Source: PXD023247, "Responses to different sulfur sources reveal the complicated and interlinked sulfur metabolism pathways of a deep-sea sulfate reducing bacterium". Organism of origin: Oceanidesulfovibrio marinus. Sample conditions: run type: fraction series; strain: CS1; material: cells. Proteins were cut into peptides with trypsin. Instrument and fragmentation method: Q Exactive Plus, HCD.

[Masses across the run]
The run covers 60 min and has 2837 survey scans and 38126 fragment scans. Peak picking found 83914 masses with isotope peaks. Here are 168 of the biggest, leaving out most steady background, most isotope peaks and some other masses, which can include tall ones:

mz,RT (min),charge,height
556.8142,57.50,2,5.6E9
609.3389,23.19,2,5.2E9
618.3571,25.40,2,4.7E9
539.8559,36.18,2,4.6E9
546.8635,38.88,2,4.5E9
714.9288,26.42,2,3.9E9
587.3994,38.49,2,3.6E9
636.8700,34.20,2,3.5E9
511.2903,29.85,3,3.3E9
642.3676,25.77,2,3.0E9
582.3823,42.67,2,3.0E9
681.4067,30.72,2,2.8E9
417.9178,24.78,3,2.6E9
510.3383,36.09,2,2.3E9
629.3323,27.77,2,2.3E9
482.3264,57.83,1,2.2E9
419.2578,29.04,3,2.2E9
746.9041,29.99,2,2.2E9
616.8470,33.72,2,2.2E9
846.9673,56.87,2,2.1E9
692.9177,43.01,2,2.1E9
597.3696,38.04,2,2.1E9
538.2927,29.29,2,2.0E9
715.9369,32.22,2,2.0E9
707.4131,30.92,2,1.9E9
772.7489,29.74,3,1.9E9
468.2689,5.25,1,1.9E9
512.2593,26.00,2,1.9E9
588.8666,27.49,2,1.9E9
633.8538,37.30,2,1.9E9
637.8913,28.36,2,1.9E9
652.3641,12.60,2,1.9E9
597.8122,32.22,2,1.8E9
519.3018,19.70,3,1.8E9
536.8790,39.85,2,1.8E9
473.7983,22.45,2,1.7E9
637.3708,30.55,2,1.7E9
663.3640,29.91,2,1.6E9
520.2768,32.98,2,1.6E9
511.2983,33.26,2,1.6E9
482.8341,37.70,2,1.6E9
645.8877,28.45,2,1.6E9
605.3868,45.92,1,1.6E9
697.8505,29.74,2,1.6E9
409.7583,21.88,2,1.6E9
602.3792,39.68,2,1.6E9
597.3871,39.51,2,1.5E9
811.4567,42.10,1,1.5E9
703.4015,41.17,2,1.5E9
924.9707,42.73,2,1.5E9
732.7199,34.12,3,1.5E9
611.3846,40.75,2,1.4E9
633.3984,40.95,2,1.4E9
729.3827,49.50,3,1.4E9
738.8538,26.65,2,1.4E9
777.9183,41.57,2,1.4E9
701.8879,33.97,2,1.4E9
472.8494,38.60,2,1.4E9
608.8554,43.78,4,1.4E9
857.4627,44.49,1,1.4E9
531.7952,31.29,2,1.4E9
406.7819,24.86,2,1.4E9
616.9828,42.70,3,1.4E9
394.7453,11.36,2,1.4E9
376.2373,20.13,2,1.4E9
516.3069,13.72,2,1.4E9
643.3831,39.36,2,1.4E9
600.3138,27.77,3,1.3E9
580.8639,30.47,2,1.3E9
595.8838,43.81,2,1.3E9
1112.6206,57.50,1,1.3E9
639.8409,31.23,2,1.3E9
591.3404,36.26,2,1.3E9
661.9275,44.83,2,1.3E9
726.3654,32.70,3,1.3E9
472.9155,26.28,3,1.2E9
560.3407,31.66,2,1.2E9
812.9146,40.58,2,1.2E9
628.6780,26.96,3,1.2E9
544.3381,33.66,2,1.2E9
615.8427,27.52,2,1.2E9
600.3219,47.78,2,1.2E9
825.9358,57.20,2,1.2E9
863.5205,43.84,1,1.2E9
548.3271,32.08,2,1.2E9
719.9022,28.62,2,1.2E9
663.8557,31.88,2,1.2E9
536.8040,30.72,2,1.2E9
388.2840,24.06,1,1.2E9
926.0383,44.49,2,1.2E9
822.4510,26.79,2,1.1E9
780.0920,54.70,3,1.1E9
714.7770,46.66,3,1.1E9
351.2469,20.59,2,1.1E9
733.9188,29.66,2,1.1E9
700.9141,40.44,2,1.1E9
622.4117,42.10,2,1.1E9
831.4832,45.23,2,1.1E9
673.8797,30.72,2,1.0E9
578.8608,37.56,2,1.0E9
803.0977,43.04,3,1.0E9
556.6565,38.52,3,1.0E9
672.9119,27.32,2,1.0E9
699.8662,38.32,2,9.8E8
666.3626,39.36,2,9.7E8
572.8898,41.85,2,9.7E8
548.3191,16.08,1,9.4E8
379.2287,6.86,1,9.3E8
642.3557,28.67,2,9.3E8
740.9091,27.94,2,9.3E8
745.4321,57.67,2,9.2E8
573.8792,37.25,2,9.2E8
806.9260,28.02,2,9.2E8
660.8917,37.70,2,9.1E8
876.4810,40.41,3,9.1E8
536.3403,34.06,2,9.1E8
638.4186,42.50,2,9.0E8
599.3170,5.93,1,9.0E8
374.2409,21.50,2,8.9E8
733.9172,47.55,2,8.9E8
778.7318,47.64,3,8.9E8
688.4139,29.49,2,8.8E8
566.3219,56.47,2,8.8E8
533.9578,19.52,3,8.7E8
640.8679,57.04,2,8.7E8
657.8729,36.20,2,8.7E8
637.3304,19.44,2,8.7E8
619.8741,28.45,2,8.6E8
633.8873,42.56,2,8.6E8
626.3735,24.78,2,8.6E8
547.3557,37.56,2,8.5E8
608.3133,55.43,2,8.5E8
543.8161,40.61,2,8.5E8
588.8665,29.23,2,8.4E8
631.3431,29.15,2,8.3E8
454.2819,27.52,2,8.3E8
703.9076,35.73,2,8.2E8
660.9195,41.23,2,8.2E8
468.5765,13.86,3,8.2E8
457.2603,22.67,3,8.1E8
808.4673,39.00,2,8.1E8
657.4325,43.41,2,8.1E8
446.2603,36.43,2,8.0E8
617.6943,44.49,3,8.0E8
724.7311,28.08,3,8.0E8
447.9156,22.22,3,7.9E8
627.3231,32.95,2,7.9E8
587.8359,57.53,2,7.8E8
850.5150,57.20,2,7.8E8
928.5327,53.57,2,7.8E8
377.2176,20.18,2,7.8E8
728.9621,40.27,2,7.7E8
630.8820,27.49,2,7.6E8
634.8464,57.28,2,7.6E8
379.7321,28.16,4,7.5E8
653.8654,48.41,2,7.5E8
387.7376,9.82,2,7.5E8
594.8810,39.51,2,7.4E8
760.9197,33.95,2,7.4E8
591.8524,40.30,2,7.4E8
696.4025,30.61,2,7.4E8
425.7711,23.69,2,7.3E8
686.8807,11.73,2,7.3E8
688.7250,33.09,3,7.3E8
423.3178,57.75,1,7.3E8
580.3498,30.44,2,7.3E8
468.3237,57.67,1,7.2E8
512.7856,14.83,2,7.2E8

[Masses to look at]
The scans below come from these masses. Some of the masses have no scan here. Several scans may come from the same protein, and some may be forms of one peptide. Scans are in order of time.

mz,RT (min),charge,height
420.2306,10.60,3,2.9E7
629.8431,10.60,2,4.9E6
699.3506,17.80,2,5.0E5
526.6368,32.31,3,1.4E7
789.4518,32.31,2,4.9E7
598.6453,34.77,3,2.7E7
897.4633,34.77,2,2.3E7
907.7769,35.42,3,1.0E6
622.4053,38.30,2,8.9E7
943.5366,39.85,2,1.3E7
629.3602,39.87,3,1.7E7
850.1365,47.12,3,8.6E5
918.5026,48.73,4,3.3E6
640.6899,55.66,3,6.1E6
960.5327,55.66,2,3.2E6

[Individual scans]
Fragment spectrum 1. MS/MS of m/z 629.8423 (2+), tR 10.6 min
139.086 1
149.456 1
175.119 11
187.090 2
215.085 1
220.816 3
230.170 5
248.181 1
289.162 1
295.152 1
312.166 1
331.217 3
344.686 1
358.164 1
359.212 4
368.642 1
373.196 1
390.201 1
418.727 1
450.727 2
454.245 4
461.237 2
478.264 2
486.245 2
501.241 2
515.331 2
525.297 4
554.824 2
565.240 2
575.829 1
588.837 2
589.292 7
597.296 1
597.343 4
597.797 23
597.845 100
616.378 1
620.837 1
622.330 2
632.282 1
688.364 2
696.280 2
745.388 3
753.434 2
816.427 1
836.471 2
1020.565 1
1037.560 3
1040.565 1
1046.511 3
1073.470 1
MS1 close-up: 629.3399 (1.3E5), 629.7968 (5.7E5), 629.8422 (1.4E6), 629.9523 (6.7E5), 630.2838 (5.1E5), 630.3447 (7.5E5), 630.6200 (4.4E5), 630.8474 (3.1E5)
Peptide call: (tmt)-EM(ox)HTGVAIR
ID confidence: 90%
From: Alpha-ketoacid dehydrogenase subunit beta (E8L03_18795, A0ABX6NJT4)
Fragment matches: 175.119 [y1], 515.331 [y5], 616.378 [y6], 753.434 [y7], 359.212 [b1], 450.727 [b6++], 486.245 [b7++], 836.471 [y8-CH4SO], 1020.565 [b8-CH4SO], 331.217 [a1], 597.845 [precursor-CH4SO++], 620.837 [precursor-H2O++], 230.170 [cleaved tag]

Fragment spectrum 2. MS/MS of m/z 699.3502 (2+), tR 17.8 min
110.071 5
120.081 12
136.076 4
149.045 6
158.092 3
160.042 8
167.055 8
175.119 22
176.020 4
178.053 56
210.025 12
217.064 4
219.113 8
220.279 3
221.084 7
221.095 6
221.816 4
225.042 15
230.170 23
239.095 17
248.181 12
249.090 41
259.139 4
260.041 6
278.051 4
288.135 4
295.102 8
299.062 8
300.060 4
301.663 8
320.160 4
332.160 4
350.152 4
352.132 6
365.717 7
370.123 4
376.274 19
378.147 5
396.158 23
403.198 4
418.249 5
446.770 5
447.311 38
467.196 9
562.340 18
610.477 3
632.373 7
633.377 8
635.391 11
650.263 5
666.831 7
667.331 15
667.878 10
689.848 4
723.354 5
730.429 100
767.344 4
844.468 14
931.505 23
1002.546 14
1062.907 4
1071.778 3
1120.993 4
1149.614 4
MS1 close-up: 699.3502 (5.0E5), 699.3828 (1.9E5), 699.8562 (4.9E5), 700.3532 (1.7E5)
Peptide call: M(ox)TFASNPADAK(tmt)
ID confidence: 99%
From: Alpha-ketoacid dehydrogenase subunit beta (E8L03_18795, A0ABX6NJT4)
Fragment matches: 376.274 [y1], 447.311 [y2], 562.340 [y3], 633.377 [y4], 730.429 [y5], 365.717 [y5++], 844.468 [y6], 931.505 [y7], 1002.546 [y8], 1149.614 [y9], 249.090 [b2], 396.158 [b3], 467.196 [b4], 332.160 [b3-CH4SO], 378.147 [b3-H2O], 403.198 [b4-CH4SO], 650.263 [b6-H2O], 221.095 [a2], 219.113 [internal FA], 320.160 [internal TFA], 120.081 [immonium F], 230.170 [cleaved tag]

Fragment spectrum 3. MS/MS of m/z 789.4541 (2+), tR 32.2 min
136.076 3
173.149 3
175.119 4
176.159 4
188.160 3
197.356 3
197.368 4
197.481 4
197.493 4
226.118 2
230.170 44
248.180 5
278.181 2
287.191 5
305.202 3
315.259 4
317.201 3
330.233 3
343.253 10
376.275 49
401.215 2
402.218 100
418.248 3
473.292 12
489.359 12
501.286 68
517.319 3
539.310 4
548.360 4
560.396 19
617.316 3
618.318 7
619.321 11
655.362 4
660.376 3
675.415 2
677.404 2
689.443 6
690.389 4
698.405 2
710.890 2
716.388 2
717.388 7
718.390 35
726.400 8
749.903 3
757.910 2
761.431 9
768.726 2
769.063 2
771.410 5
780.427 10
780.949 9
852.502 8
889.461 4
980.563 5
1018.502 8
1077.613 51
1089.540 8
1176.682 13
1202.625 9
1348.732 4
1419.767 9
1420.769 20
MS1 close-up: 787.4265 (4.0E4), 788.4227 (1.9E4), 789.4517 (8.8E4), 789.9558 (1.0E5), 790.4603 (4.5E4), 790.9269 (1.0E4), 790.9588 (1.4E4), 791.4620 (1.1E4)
Peptide call: (tmt)-GDVPGAYEAIK(tmt)
ID confidence: 99%
From: Glutamate synthase (NADPH), homotetrameric (gltA, A0A6P1ZBI1)
Fragment matches: 376.275 [y1], 489.359 [y2], 560.396 [y3], 689.443 [y4], 852.502 [y5], 980.563 [y7], 1077.613 [y8], 539.310 [y8++], 1176.682 [y9], 287.191 [b1], 402.218 [b2], 501.286 [b3], 655.362 [b5], 726.400 [b6], 889.461 [b7], 1018.502 [b8], 1089.540 [b9], 1202.625 [b10], 473.292 [a3], 698.405 [a6], 226.118 [internal PGA], 136.076 [immonium Y], 230.170 [cleaved tag]

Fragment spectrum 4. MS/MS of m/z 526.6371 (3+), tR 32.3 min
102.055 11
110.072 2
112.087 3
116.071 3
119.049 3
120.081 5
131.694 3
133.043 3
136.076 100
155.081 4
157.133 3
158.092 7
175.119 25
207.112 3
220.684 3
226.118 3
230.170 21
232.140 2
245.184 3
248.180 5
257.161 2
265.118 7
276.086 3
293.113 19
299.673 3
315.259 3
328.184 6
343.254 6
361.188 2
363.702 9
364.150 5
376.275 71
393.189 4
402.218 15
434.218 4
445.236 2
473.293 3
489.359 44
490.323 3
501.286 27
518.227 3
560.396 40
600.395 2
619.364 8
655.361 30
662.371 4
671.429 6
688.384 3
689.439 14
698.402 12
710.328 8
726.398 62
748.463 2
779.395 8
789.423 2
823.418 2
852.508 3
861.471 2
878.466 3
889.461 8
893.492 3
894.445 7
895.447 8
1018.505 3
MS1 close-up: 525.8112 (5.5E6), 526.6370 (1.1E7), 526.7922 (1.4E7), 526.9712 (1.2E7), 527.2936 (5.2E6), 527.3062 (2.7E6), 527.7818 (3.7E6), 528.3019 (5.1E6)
The same neutral mass as scan 3, at another charge and at about the same time. Recurring here: scan 3's b6, b7, b8, y1, y2, y3, y4 and y5.
Peptide call: (tmt)-GDVPGAYEAIK(tmt)
ID confidence: 99%
From: Glutamate synthase (NADPH), homotetrameric (gltA, A0A6P1ZBI1)
Fragment matches: 376.275 [y1], 489.359 [y2], 245.184 [y2++], 560.396 [y3], 689.439 [y4], 852.508 [y5], 402.218 [b2], 501.286 [b3], 655.361 [b5], 726.398 [b6], 889.461 [b7], 1018.505 [b8], 671.429 [y4-H2O], 473.293 [a3], 698.402 [a6], 861.471 [a7], 155.081 [internal PG], 226.118 [internal PGA], 265.118 [internal YE-CO], 293.113 [internal YE], 364.150 [internal AYE], 518.227 [internal PGAYE], 102.055 [immonium E], 136.076 [immonium Y], 230.170 [cleaved tag]

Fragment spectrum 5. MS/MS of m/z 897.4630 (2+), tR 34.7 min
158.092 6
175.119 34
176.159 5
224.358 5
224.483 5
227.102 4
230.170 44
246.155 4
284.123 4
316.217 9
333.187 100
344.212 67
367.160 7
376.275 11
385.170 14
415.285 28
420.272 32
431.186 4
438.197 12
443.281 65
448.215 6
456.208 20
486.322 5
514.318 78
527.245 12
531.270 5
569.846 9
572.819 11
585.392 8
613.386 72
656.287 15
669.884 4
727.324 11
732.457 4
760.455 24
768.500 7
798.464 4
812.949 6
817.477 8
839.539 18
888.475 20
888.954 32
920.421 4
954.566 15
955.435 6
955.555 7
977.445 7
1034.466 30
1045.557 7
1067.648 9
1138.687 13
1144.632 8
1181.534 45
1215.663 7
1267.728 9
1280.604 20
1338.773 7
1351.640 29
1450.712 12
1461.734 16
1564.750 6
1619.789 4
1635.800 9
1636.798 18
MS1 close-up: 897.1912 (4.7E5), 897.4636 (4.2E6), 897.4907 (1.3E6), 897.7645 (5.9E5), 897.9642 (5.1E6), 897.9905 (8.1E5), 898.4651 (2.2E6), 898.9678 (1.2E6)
Peptide call: (tmt)-NVAVFGGGNVAMDSAR
ID confidence: 99%
From: Glutamate synthase (NADPH), homotetrameric (gltA, A0A6P1ZBI1)
Fragment matches: 175.119 [y1], 246.155 [y2], 333.187 [y3], 448.215 [y4], 920.421 [y9], 977.445 [y10], 1034.466 [y11], 1181.534 [y12], 1280.604 [y13], 1351.640 [y14], 1450.712 [y15], 344.212 [b1], 443.281 [b2], 514.318 [b3], 613.386 [b4], 760.455 [b5], 817.477 [b6], 1045.557 [b9], 1144.632 [b10], 1215.663 [b11], 1461.734 [b13], 1619.789 [b15], 158.092 [y1-NH3], 431.186 [y4-NH3], 316.217 [a1], 415.285 [a2], 486.322 [a3], 585.392 [a4], 732.457 [a5], 888.954 [precursor-NH3++], 230.170 [cleaved tag]

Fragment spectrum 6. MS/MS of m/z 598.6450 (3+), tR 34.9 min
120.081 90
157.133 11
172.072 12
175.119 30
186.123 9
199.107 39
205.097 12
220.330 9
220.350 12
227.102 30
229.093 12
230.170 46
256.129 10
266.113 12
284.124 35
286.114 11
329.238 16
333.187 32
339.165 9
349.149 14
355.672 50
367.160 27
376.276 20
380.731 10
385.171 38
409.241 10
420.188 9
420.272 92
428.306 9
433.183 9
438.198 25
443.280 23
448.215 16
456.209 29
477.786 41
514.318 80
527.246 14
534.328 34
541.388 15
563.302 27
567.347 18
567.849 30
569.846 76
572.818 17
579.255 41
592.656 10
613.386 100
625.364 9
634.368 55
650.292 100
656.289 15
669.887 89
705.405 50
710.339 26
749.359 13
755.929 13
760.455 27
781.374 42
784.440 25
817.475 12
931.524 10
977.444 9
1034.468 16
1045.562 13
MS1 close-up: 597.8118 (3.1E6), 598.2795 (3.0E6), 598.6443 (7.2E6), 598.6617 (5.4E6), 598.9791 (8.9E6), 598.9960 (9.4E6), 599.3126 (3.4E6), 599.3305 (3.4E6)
Same neutral mass as scan 5, at another charge and at about the same time. Shared peaks include scan 5's b5, b6, b9, y1, y3, y4, y10 and y11.
Peptide call: (tmt)-NVAVFGGGNVAMDSAR
ID confidence: 98%
From: Glutamate synthase (NADPH), homotetrameric (gltA, A0A6P1ZBI1)
Fragment matches: 175.119 [y1], 333.187 [y3], 448.215 [y4], 579.255 [y5], 650.292 [y6], 749.359 [y7], 977.444 [y10], 1034.468 [y11], 443.280 [b2], 514.318 [b3], 613.386 [b4], 760.455 [b5], 817.475 [b6], 931.524 [b8], 1045.562 [b9], 172.072 [internal GGG], 229.093 [internal GGN], 286.114 [internal GGGN], 120.081 [immonium F], 230.170 [cleaved tag]

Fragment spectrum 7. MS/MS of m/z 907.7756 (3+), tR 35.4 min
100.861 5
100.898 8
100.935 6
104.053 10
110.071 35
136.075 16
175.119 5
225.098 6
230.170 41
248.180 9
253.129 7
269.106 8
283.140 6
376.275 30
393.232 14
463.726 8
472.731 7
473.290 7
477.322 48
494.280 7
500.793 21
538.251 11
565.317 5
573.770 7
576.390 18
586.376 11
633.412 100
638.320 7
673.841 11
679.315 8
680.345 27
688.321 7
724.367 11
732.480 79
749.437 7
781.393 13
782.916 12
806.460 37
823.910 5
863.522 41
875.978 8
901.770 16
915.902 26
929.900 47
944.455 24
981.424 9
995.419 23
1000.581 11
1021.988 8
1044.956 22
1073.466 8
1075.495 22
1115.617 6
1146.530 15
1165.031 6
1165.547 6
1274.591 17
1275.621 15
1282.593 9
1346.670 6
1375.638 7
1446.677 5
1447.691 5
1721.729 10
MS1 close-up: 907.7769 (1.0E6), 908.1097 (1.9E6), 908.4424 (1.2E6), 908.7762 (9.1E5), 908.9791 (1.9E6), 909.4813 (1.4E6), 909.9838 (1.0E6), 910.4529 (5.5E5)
Peptide call: (tmt)-YTADTYMAQTAC(cam)DHMVGVTK(tmt)
ID confidence: 99%
From: Glutamate synthase (NADPH), homotetrameric (gltA, A0A6P1ZBI1)
Fragment matches: 376.275 [y1], 477.322 [y2], 576.390 [y3], 633.412 [y4], 732.480 [y5], 863.522 [y6], 1000.581 [y7], 500.793 [y7++], 638.320 [y9++], 1346.670 [y10], 673.841 [y10++], 724.367 [y11++], 823.910 [y13++], 393.232 [b1], 494.280 [b2], 565.317 [b3], 680.345 [b4], 781.393 [b5], 944.455 [b6], 1075.495 [b7], 1146.530 [b8], 1274.591 [b9], 1375.638 [b10], 1446.677 [b11], 1721.729 [b13], 929.900 [b14++], 995.419 [b15++], 1044.956 [b16++], 1073.466 [b17++], 901.770 [precursor-H2O+++], 269.106 [internal HM], 104.053 [immonium M], 110.071 [immonium H], 136.075 [immonium Y], 230.170 [cleaved tag], 1447.691 [b11 M+1]

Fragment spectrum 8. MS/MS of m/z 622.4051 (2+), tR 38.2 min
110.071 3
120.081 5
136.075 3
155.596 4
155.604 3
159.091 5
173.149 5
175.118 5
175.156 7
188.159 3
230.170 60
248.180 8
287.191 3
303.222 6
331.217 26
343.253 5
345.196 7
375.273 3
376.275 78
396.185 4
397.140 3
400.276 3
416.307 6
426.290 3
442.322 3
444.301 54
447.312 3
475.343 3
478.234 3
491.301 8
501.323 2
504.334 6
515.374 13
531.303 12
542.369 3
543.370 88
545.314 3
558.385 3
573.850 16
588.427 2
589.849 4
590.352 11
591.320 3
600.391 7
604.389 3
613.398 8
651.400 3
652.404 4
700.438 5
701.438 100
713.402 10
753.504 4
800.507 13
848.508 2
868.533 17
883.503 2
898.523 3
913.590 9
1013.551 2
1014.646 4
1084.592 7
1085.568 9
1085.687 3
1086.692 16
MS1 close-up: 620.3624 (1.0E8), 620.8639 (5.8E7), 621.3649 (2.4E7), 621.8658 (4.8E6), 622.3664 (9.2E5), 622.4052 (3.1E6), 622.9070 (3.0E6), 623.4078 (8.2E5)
Peptide call: (tmt)-TLVPLDK(tmt)
ID confidence: 99%
From: Alpha-ketoacid dehydrogenase subunit beta (E8L03_18795, A0ABX6NJT4)
Fragment matches: 376.275 [y1], 491.301 [y2], 604.389 [y3], 701.438 [y4], 800.507 [y5], 913.590 [y6], 331.217 [b1], 444.301 [b2], 543.370 [b3], 753.504 [b5], 868.533 [b6], 426.290 [b2-H2O], 303.222 [a1], 416.307 [a2], 515.374 [a3], 613.398 [precursor-H2O++], 230.170 [cleaved tag]

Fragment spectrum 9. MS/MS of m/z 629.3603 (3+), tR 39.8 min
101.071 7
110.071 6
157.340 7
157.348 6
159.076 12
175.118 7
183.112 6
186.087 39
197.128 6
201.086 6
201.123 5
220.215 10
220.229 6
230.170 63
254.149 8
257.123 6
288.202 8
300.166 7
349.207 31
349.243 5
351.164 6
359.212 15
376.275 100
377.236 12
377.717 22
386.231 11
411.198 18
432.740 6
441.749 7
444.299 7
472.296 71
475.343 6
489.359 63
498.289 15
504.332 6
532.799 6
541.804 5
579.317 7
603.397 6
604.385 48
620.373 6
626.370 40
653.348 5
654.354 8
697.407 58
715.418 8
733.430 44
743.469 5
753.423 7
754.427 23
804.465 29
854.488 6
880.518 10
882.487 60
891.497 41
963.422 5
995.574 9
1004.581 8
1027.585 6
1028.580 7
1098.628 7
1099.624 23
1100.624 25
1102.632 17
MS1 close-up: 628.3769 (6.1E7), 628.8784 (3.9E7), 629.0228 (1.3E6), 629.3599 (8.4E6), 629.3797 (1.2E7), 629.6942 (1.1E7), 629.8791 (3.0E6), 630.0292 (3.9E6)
Peptide call: (tmt)-EIPGAGQLSAEDLK(tmt)
ID confidence: 99%
From: DUF4242 domain-containing protein (DQK91_01480, A0A6P1ZKZ9)
Fragment matches: 376.275 [y1], 489.359 [y2], 604.385 [y3], 733.430 [y4], 804.465 [y5], 891.497 [y6], 1004.581 [y7], 359.212 [b1], 472.296 [b2], 626.370 [b4], 697.407 [b5], 754.427 [b6], 882.487 [b7], 995.574 [b8], 715.418 [y4-H2O], 444.299 [a2], 854.488 [a7], 159.076 [internal SA], 183.112 [internal LS-H2O], 186.087 [internal GQ], 201.086 [internal AE], 201.123 [internal LS], 257.123 [internal AGQ], 411.198 [internal PGAGQ], 101.071 [immonium Q], 230.170 [cleaved tag]

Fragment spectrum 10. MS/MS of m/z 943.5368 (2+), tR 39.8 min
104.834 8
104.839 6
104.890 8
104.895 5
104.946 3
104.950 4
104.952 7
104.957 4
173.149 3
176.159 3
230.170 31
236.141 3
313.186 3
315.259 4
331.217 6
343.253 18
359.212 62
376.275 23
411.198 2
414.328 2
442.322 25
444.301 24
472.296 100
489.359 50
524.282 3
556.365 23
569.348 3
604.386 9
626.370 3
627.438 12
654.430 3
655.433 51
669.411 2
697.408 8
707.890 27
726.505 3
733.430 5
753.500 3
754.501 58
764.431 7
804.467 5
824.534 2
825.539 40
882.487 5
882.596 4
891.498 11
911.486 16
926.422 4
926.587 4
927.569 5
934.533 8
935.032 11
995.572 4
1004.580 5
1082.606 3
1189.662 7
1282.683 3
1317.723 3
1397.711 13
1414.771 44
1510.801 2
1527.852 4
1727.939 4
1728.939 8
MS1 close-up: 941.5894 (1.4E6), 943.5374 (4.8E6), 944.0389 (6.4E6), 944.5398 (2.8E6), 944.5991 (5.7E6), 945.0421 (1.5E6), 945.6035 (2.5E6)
The same neutral mass as scan 9, at another charge and at about the same time. The peaks in common include that scan's b8, y1, y2, y3, y4, y5, y6 and y7.
Peptide call: (tmt)-EIPGAGQLSAEDLK(tmt)
ID confidence: 99%
From: DUF4242 domain-containing protein (DQK91_01480, A0A6P1ZKZ9)
Fragment matches: 376.275 [y1], 489.359 [y2], 604.386 [y3], 733.430 [y4], 804.467 [y5], 891.498 [y6], 1004.580 [y7], 1189.662 [y9], 1317.723 [y11], 1414.771 [y12], 707.890 [y12++], 1527.852 [y13], 764.431 [y13++], 359.212 [b1], 472.296 [b2], 569.348 [b3], 626.370 [b4], 697.408 [b5], 882.487 [b7], 995.572 [b8], 1082.606 [b9], 1282.683 [b11], 1397.711 [b12], 1510.801 [b13], 331.217 [a1], 444.301 [a2], 669.411 [a5], 934.533 [precursor-H2O++], 411.198 [internal PGAGQ], 524.282 [internal PGAGQL], 230.170 [cleaved tag], 935.032 [precursor-H2O++ M+1]

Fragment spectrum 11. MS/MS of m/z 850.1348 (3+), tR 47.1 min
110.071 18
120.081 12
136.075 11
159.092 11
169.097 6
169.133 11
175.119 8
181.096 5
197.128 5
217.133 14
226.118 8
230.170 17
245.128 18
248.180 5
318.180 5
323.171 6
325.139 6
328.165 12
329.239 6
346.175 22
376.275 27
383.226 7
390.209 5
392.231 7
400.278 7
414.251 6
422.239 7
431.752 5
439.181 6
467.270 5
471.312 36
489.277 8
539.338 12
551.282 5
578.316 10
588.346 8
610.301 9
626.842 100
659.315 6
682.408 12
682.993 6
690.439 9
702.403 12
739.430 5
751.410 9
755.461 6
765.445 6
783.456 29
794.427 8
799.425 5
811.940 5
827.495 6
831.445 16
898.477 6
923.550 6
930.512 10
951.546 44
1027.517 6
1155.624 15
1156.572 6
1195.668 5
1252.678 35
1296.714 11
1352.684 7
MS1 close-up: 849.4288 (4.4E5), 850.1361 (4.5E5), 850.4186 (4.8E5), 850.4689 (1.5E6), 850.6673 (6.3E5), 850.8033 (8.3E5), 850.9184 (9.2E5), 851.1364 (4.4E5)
Peptide call: (tmt)-VAAPNTPAPFTPPQVEYYK(tmt)
ID confidence: 99%
From: Alpha-ketoacid dehydrogenase subunit beta (E8L03_18795, A0ABX6NJT4)
Fragment matches: 376.275 [y1], 539.338 [y2], 702.403 [y3], 831.445 [y4], 930.512 [y5], 1155.624 [y7], 578.316 [y7++], 1252.678 [y8], 626.842 [y8++], 799.425 [y11++], 329.239 [b1], 400.278 [b2], 471.312 [b3], 682.408 [b5], 783.456 [b6], 951.546 [b8], 1195.668 [b10], 1296.714 [b11], 765.445 [b6-H2O], 755.461 [a6], 923.550 [a8], 169.097 [internal AP], 217.133 [internal PF-CO], 226.118 [internal PQ], 245.128 [internal PF], 323.171 [internal PPQ], 328.165 [internal PFT-H2O], 346.175 [internal PFT], 422.239 [internal PPQV], 551.282 [internal PPQVE], 120.081 [immonium F], 136.075 [immonium Y], 230.170 [cleaved tag]

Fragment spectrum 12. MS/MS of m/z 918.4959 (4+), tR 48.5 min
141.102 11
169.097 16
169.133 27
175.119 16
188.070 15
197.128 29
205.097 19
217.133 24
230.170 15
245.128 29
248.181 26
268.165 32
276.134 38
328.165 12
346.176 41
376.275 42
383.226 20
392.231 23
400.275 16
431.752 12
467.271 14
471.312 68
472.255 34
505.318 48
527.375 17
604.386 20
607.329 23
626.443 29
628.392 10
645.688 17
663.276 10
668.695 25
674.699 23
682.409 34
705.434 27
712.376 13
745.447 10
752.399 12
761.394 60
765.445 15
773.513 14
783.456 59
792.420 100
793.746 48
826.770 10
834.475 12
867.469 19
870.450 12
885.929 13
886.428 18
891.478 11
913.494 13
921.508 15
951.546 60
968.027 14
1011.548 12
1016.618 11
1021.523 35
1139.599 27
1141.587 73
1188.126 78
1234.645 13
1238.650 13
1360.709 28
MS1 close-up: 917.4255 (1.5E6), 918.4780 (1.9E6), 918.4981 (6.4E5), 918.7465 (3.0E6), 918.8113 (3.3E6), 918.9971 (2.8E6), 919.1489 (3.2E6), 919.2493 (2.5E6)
Compared with scan 11, this peptide measures about 1122.57 Da heavier. The peaks in common include scan 11's b2, b3, b5, b6 and b8. Shifted by that mass, divided by the ion's charge: scan 11's y7++ to 1139.599 (y18++ here), y8++ to 1188.126 (y19++ here), y11++ to 1360.709 (y22++ here).
Peptide call: (tmt)-VAAPNTPAPFTPPQVEYYK(tmt)PGAEDVVEAVR
ID confidence: 90%
From: Alpha-ketoacid dehydrogenase subunit beta (E8L03_18795, A0ABX6NJT4)
Fragment matches: 175.119 [y1], 1141.587 [y11], 1139.599 [y18++], 1188.126 [y19++], 792.420 [y19+++], 1238.650 [y20++], 1360.709 [y22++], 400.275 [b2], 471.312 [b3], 682.409 [b5], 783.456 [b6], 951.546 [b8], 765.445 [b6-H2O], 328.165 [internal PFT-H2O], 346.176 [internal PFT], 230.170 [cleaved tag]

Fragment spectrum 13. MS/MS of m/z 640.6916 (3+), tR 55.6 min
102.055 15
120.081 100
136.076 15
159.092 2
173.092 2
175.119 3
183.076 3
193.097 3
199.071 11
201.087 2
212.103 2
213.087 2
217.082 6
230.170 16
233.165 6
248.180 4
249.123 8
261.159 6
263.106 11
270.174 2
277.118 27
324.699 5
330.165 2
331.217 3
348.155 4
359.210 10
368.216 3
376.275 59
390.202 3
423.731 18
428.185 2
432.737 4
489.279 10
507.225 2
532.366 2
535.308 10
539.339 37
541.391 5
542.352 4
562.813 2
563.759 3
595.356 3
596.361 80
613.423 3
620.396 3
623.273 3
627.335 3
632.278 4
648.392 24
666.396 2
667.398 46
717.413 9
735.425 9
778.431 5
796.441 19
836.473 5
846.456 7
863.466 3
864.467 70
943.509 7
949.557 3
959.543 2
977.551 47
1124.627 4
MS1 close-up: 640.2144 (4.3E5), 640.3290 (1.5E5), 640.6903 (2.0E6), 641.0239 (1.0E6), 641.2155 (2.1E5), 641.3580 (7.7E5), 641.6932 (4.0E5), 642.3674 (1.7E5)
Peptide call: (tmt)-TFGISELFEAGYK(tmt)
ID confidence: 99%
From: Glutamate synthase (NADPH), homotetrameric (gltA, A0A6P1ZBI1)
Fragment matches: 376.275 [y1], 539.339 [y2], 270.174 [y2++], 596.361 [y3], 667.398 [y4], 796.441 [y5], 943.509 [y6], 331.217 [b1], 535.308 [b3], 648.392 [b4], 735.425 [b5], 864.467 [b6], 977.551 [b7], 1124.627 [b8], 778.431 [y5-H2O], 717.413 [b5-H2O], 846.456 [b6-H2O], 959.543 [b7-H2O], 620.396 [a4], 836.473 [a6], 949.557 [a7], 173.092 [internal EA-CO], 183.076 [internal EA-H2O], 199.071 [internal SE-H2O], 201.087 [internal EA], 217.082 [internal SE], 233.165 [internal LF-CO], 249.123 [internal FE-CO], 261.159 [internal LF], 277.118 [internal FE], 330.165 [internal ISE], 348.155 [internal FEA], 390.202 [internal ELF], 102.055 [immonium E], 120.081 [immonium F], 136.076 [immonium Y], 230.170 [cleaved tag]

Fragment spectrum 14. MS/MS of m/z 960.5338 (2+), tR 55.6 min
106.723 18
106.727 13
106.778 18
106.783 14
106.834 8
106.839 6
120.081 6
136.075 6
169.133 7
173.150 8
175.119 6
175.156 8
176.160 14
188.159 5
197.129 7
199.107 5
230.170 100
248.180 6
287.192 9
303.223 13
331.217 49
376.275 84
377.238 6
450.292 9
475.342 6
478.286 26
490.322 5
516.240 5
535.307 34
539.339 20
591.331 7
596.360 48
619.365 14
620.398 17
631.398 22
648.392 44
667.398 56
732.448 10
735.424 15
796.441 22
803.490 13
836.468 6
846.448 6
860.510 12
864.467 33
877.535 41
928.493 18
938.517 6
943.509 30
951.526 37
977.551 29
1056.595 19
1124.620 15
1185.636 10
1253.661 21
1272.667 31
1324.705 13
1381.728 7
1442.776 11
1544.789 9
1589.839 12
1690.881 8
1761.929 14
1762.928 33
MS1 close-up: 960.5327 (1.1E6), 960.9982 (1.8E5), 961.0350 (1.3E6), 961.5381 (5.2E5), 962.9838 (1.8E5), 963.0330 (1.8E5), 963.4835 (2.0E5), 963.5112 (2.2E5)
The same neutral mass as scan 13, at another charge and at about the same time. Recurring here: that scan's b7, b8, y1, y2, y3, y4, y5 and y6.
Peptide call: (tmt)-TFGISELFEAGYK(tmt)
ID confidence: 99%
From: Glutamate synthase (NADPH), homotetrameric (gltA, A0A6P1ZBI1)
Fragment matches: 376.275 [y1], 539.339 [y2], 596.360 [y3], 667.398 [y4], 796.441 [y5], 943.509 [y6], 1056.595 [y7], 1185.636 [y8], 1272.667 [y9], 1442.776 [y11], 1589.839 [y12], 331.217 [b1], 478.286 [b2], 535.307 [b3], 648.392 [b4], 735.424 [b5], 864.467 [b6], 977.551 [b7], 1124.620 [b8], 1253.661 [b9], 1324.705 [b10], 1381.728 [b11], 1544.789 [b12], 303.223 [a1], 450.292 [a2], 620.398 [a4], 836.468 [a6], 951.526 [precursor-H2O++], 120.081 [immonium F], 136.075 [immonium Y], 230.170 [cleaved tag]

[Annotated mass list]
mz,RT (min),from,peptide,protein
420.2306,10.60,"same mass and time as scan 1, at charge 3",(tmt)-EM(ox)HTGVAIR,Alpha-ketoacid dehydrogenase subunit beta (A0ABX6NJT4)
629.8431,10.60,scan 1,(tmt)-EM(ox)HTGVAIR,Alpha-ketoacid dehydrogenase subunit beta (A0ABX6NJT4)
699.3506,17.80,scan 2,M(ox)TFASNPADAK(tmt),Alpha-ketoacid dehydrogenase subunit beta (A0ABX6NJT4)
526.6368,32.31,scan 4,(tmt)-GDVPGAYEAIK(tmt),gltA
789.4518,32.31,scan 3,(tmt)-GDVPGAYEAIK(tmt),gltA
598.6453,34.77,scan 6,(tmt)-NVAVFGGGNVAMDSAR,gltA
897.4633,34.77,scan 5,(tmt)-NVAVFGGGNVAMDSAR,gltA
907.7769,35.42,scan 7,(tmt)-YTADTYMAQTAC(cam)DHMVGVTK(tmt),gltA
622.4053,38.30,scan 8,(tmt)-TLVPLDK(tmt),Alpha-ketoacid dehydrogenase subunit beta (A0ABX6NJT4)
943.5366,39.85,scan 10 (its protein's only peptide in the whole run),(tmt)-EIPGAGQLSAEDLK(tmt),DUF4242 domain-containing protein (A0A6P1ZKZ9) (rests on one peptide)
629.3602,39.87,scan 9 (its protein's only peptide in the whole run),(tmt)-EIPGAGQLSAEDLK(tmt),DUF4242 domain-containing protein (A0A6P1ZKZ9) (rests on one peptide)
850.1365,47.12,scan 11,(tmt)-VAAPNTPAPFTPPQVEYYK(tmt),Alpha-ketoacid dehydrogenase subunit beta (A0ABX6NJT4)
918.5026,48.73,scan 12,(tmt)-VAAPNTPAPFTPPQVEYYK(tmt)PGAEDVVEAVR,Alpha-ketoacid dehydrogenase subunit beta (A0ABX6NJT4)
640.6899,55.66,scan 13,(tmt)-TFGISELFEAGYK(tmt),gltA
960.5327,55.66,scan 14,(tmt)-TFGISELFEAGYK(tmt),gltA

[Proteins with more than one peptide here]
- Scans 1, 2, 8, 11 and 12: 5 peptides of Alpha-ketoacid dehydrogenase subunit beta (E8L03_18795, A0ABX6NJT4). These scans cover residues 3-11, 146-156, 238-244 and 292-321 of its 324 residues.
- Scans 3, 4, 5, 6, 7, 13 and 14: 4 peptides of Glutamate synthase (NADPH), homotetrameric (gltA, A0A6P1ZBI1). These scans cover residues 80-90, 130-149, 233-245 and 299-314 of its 483 residues.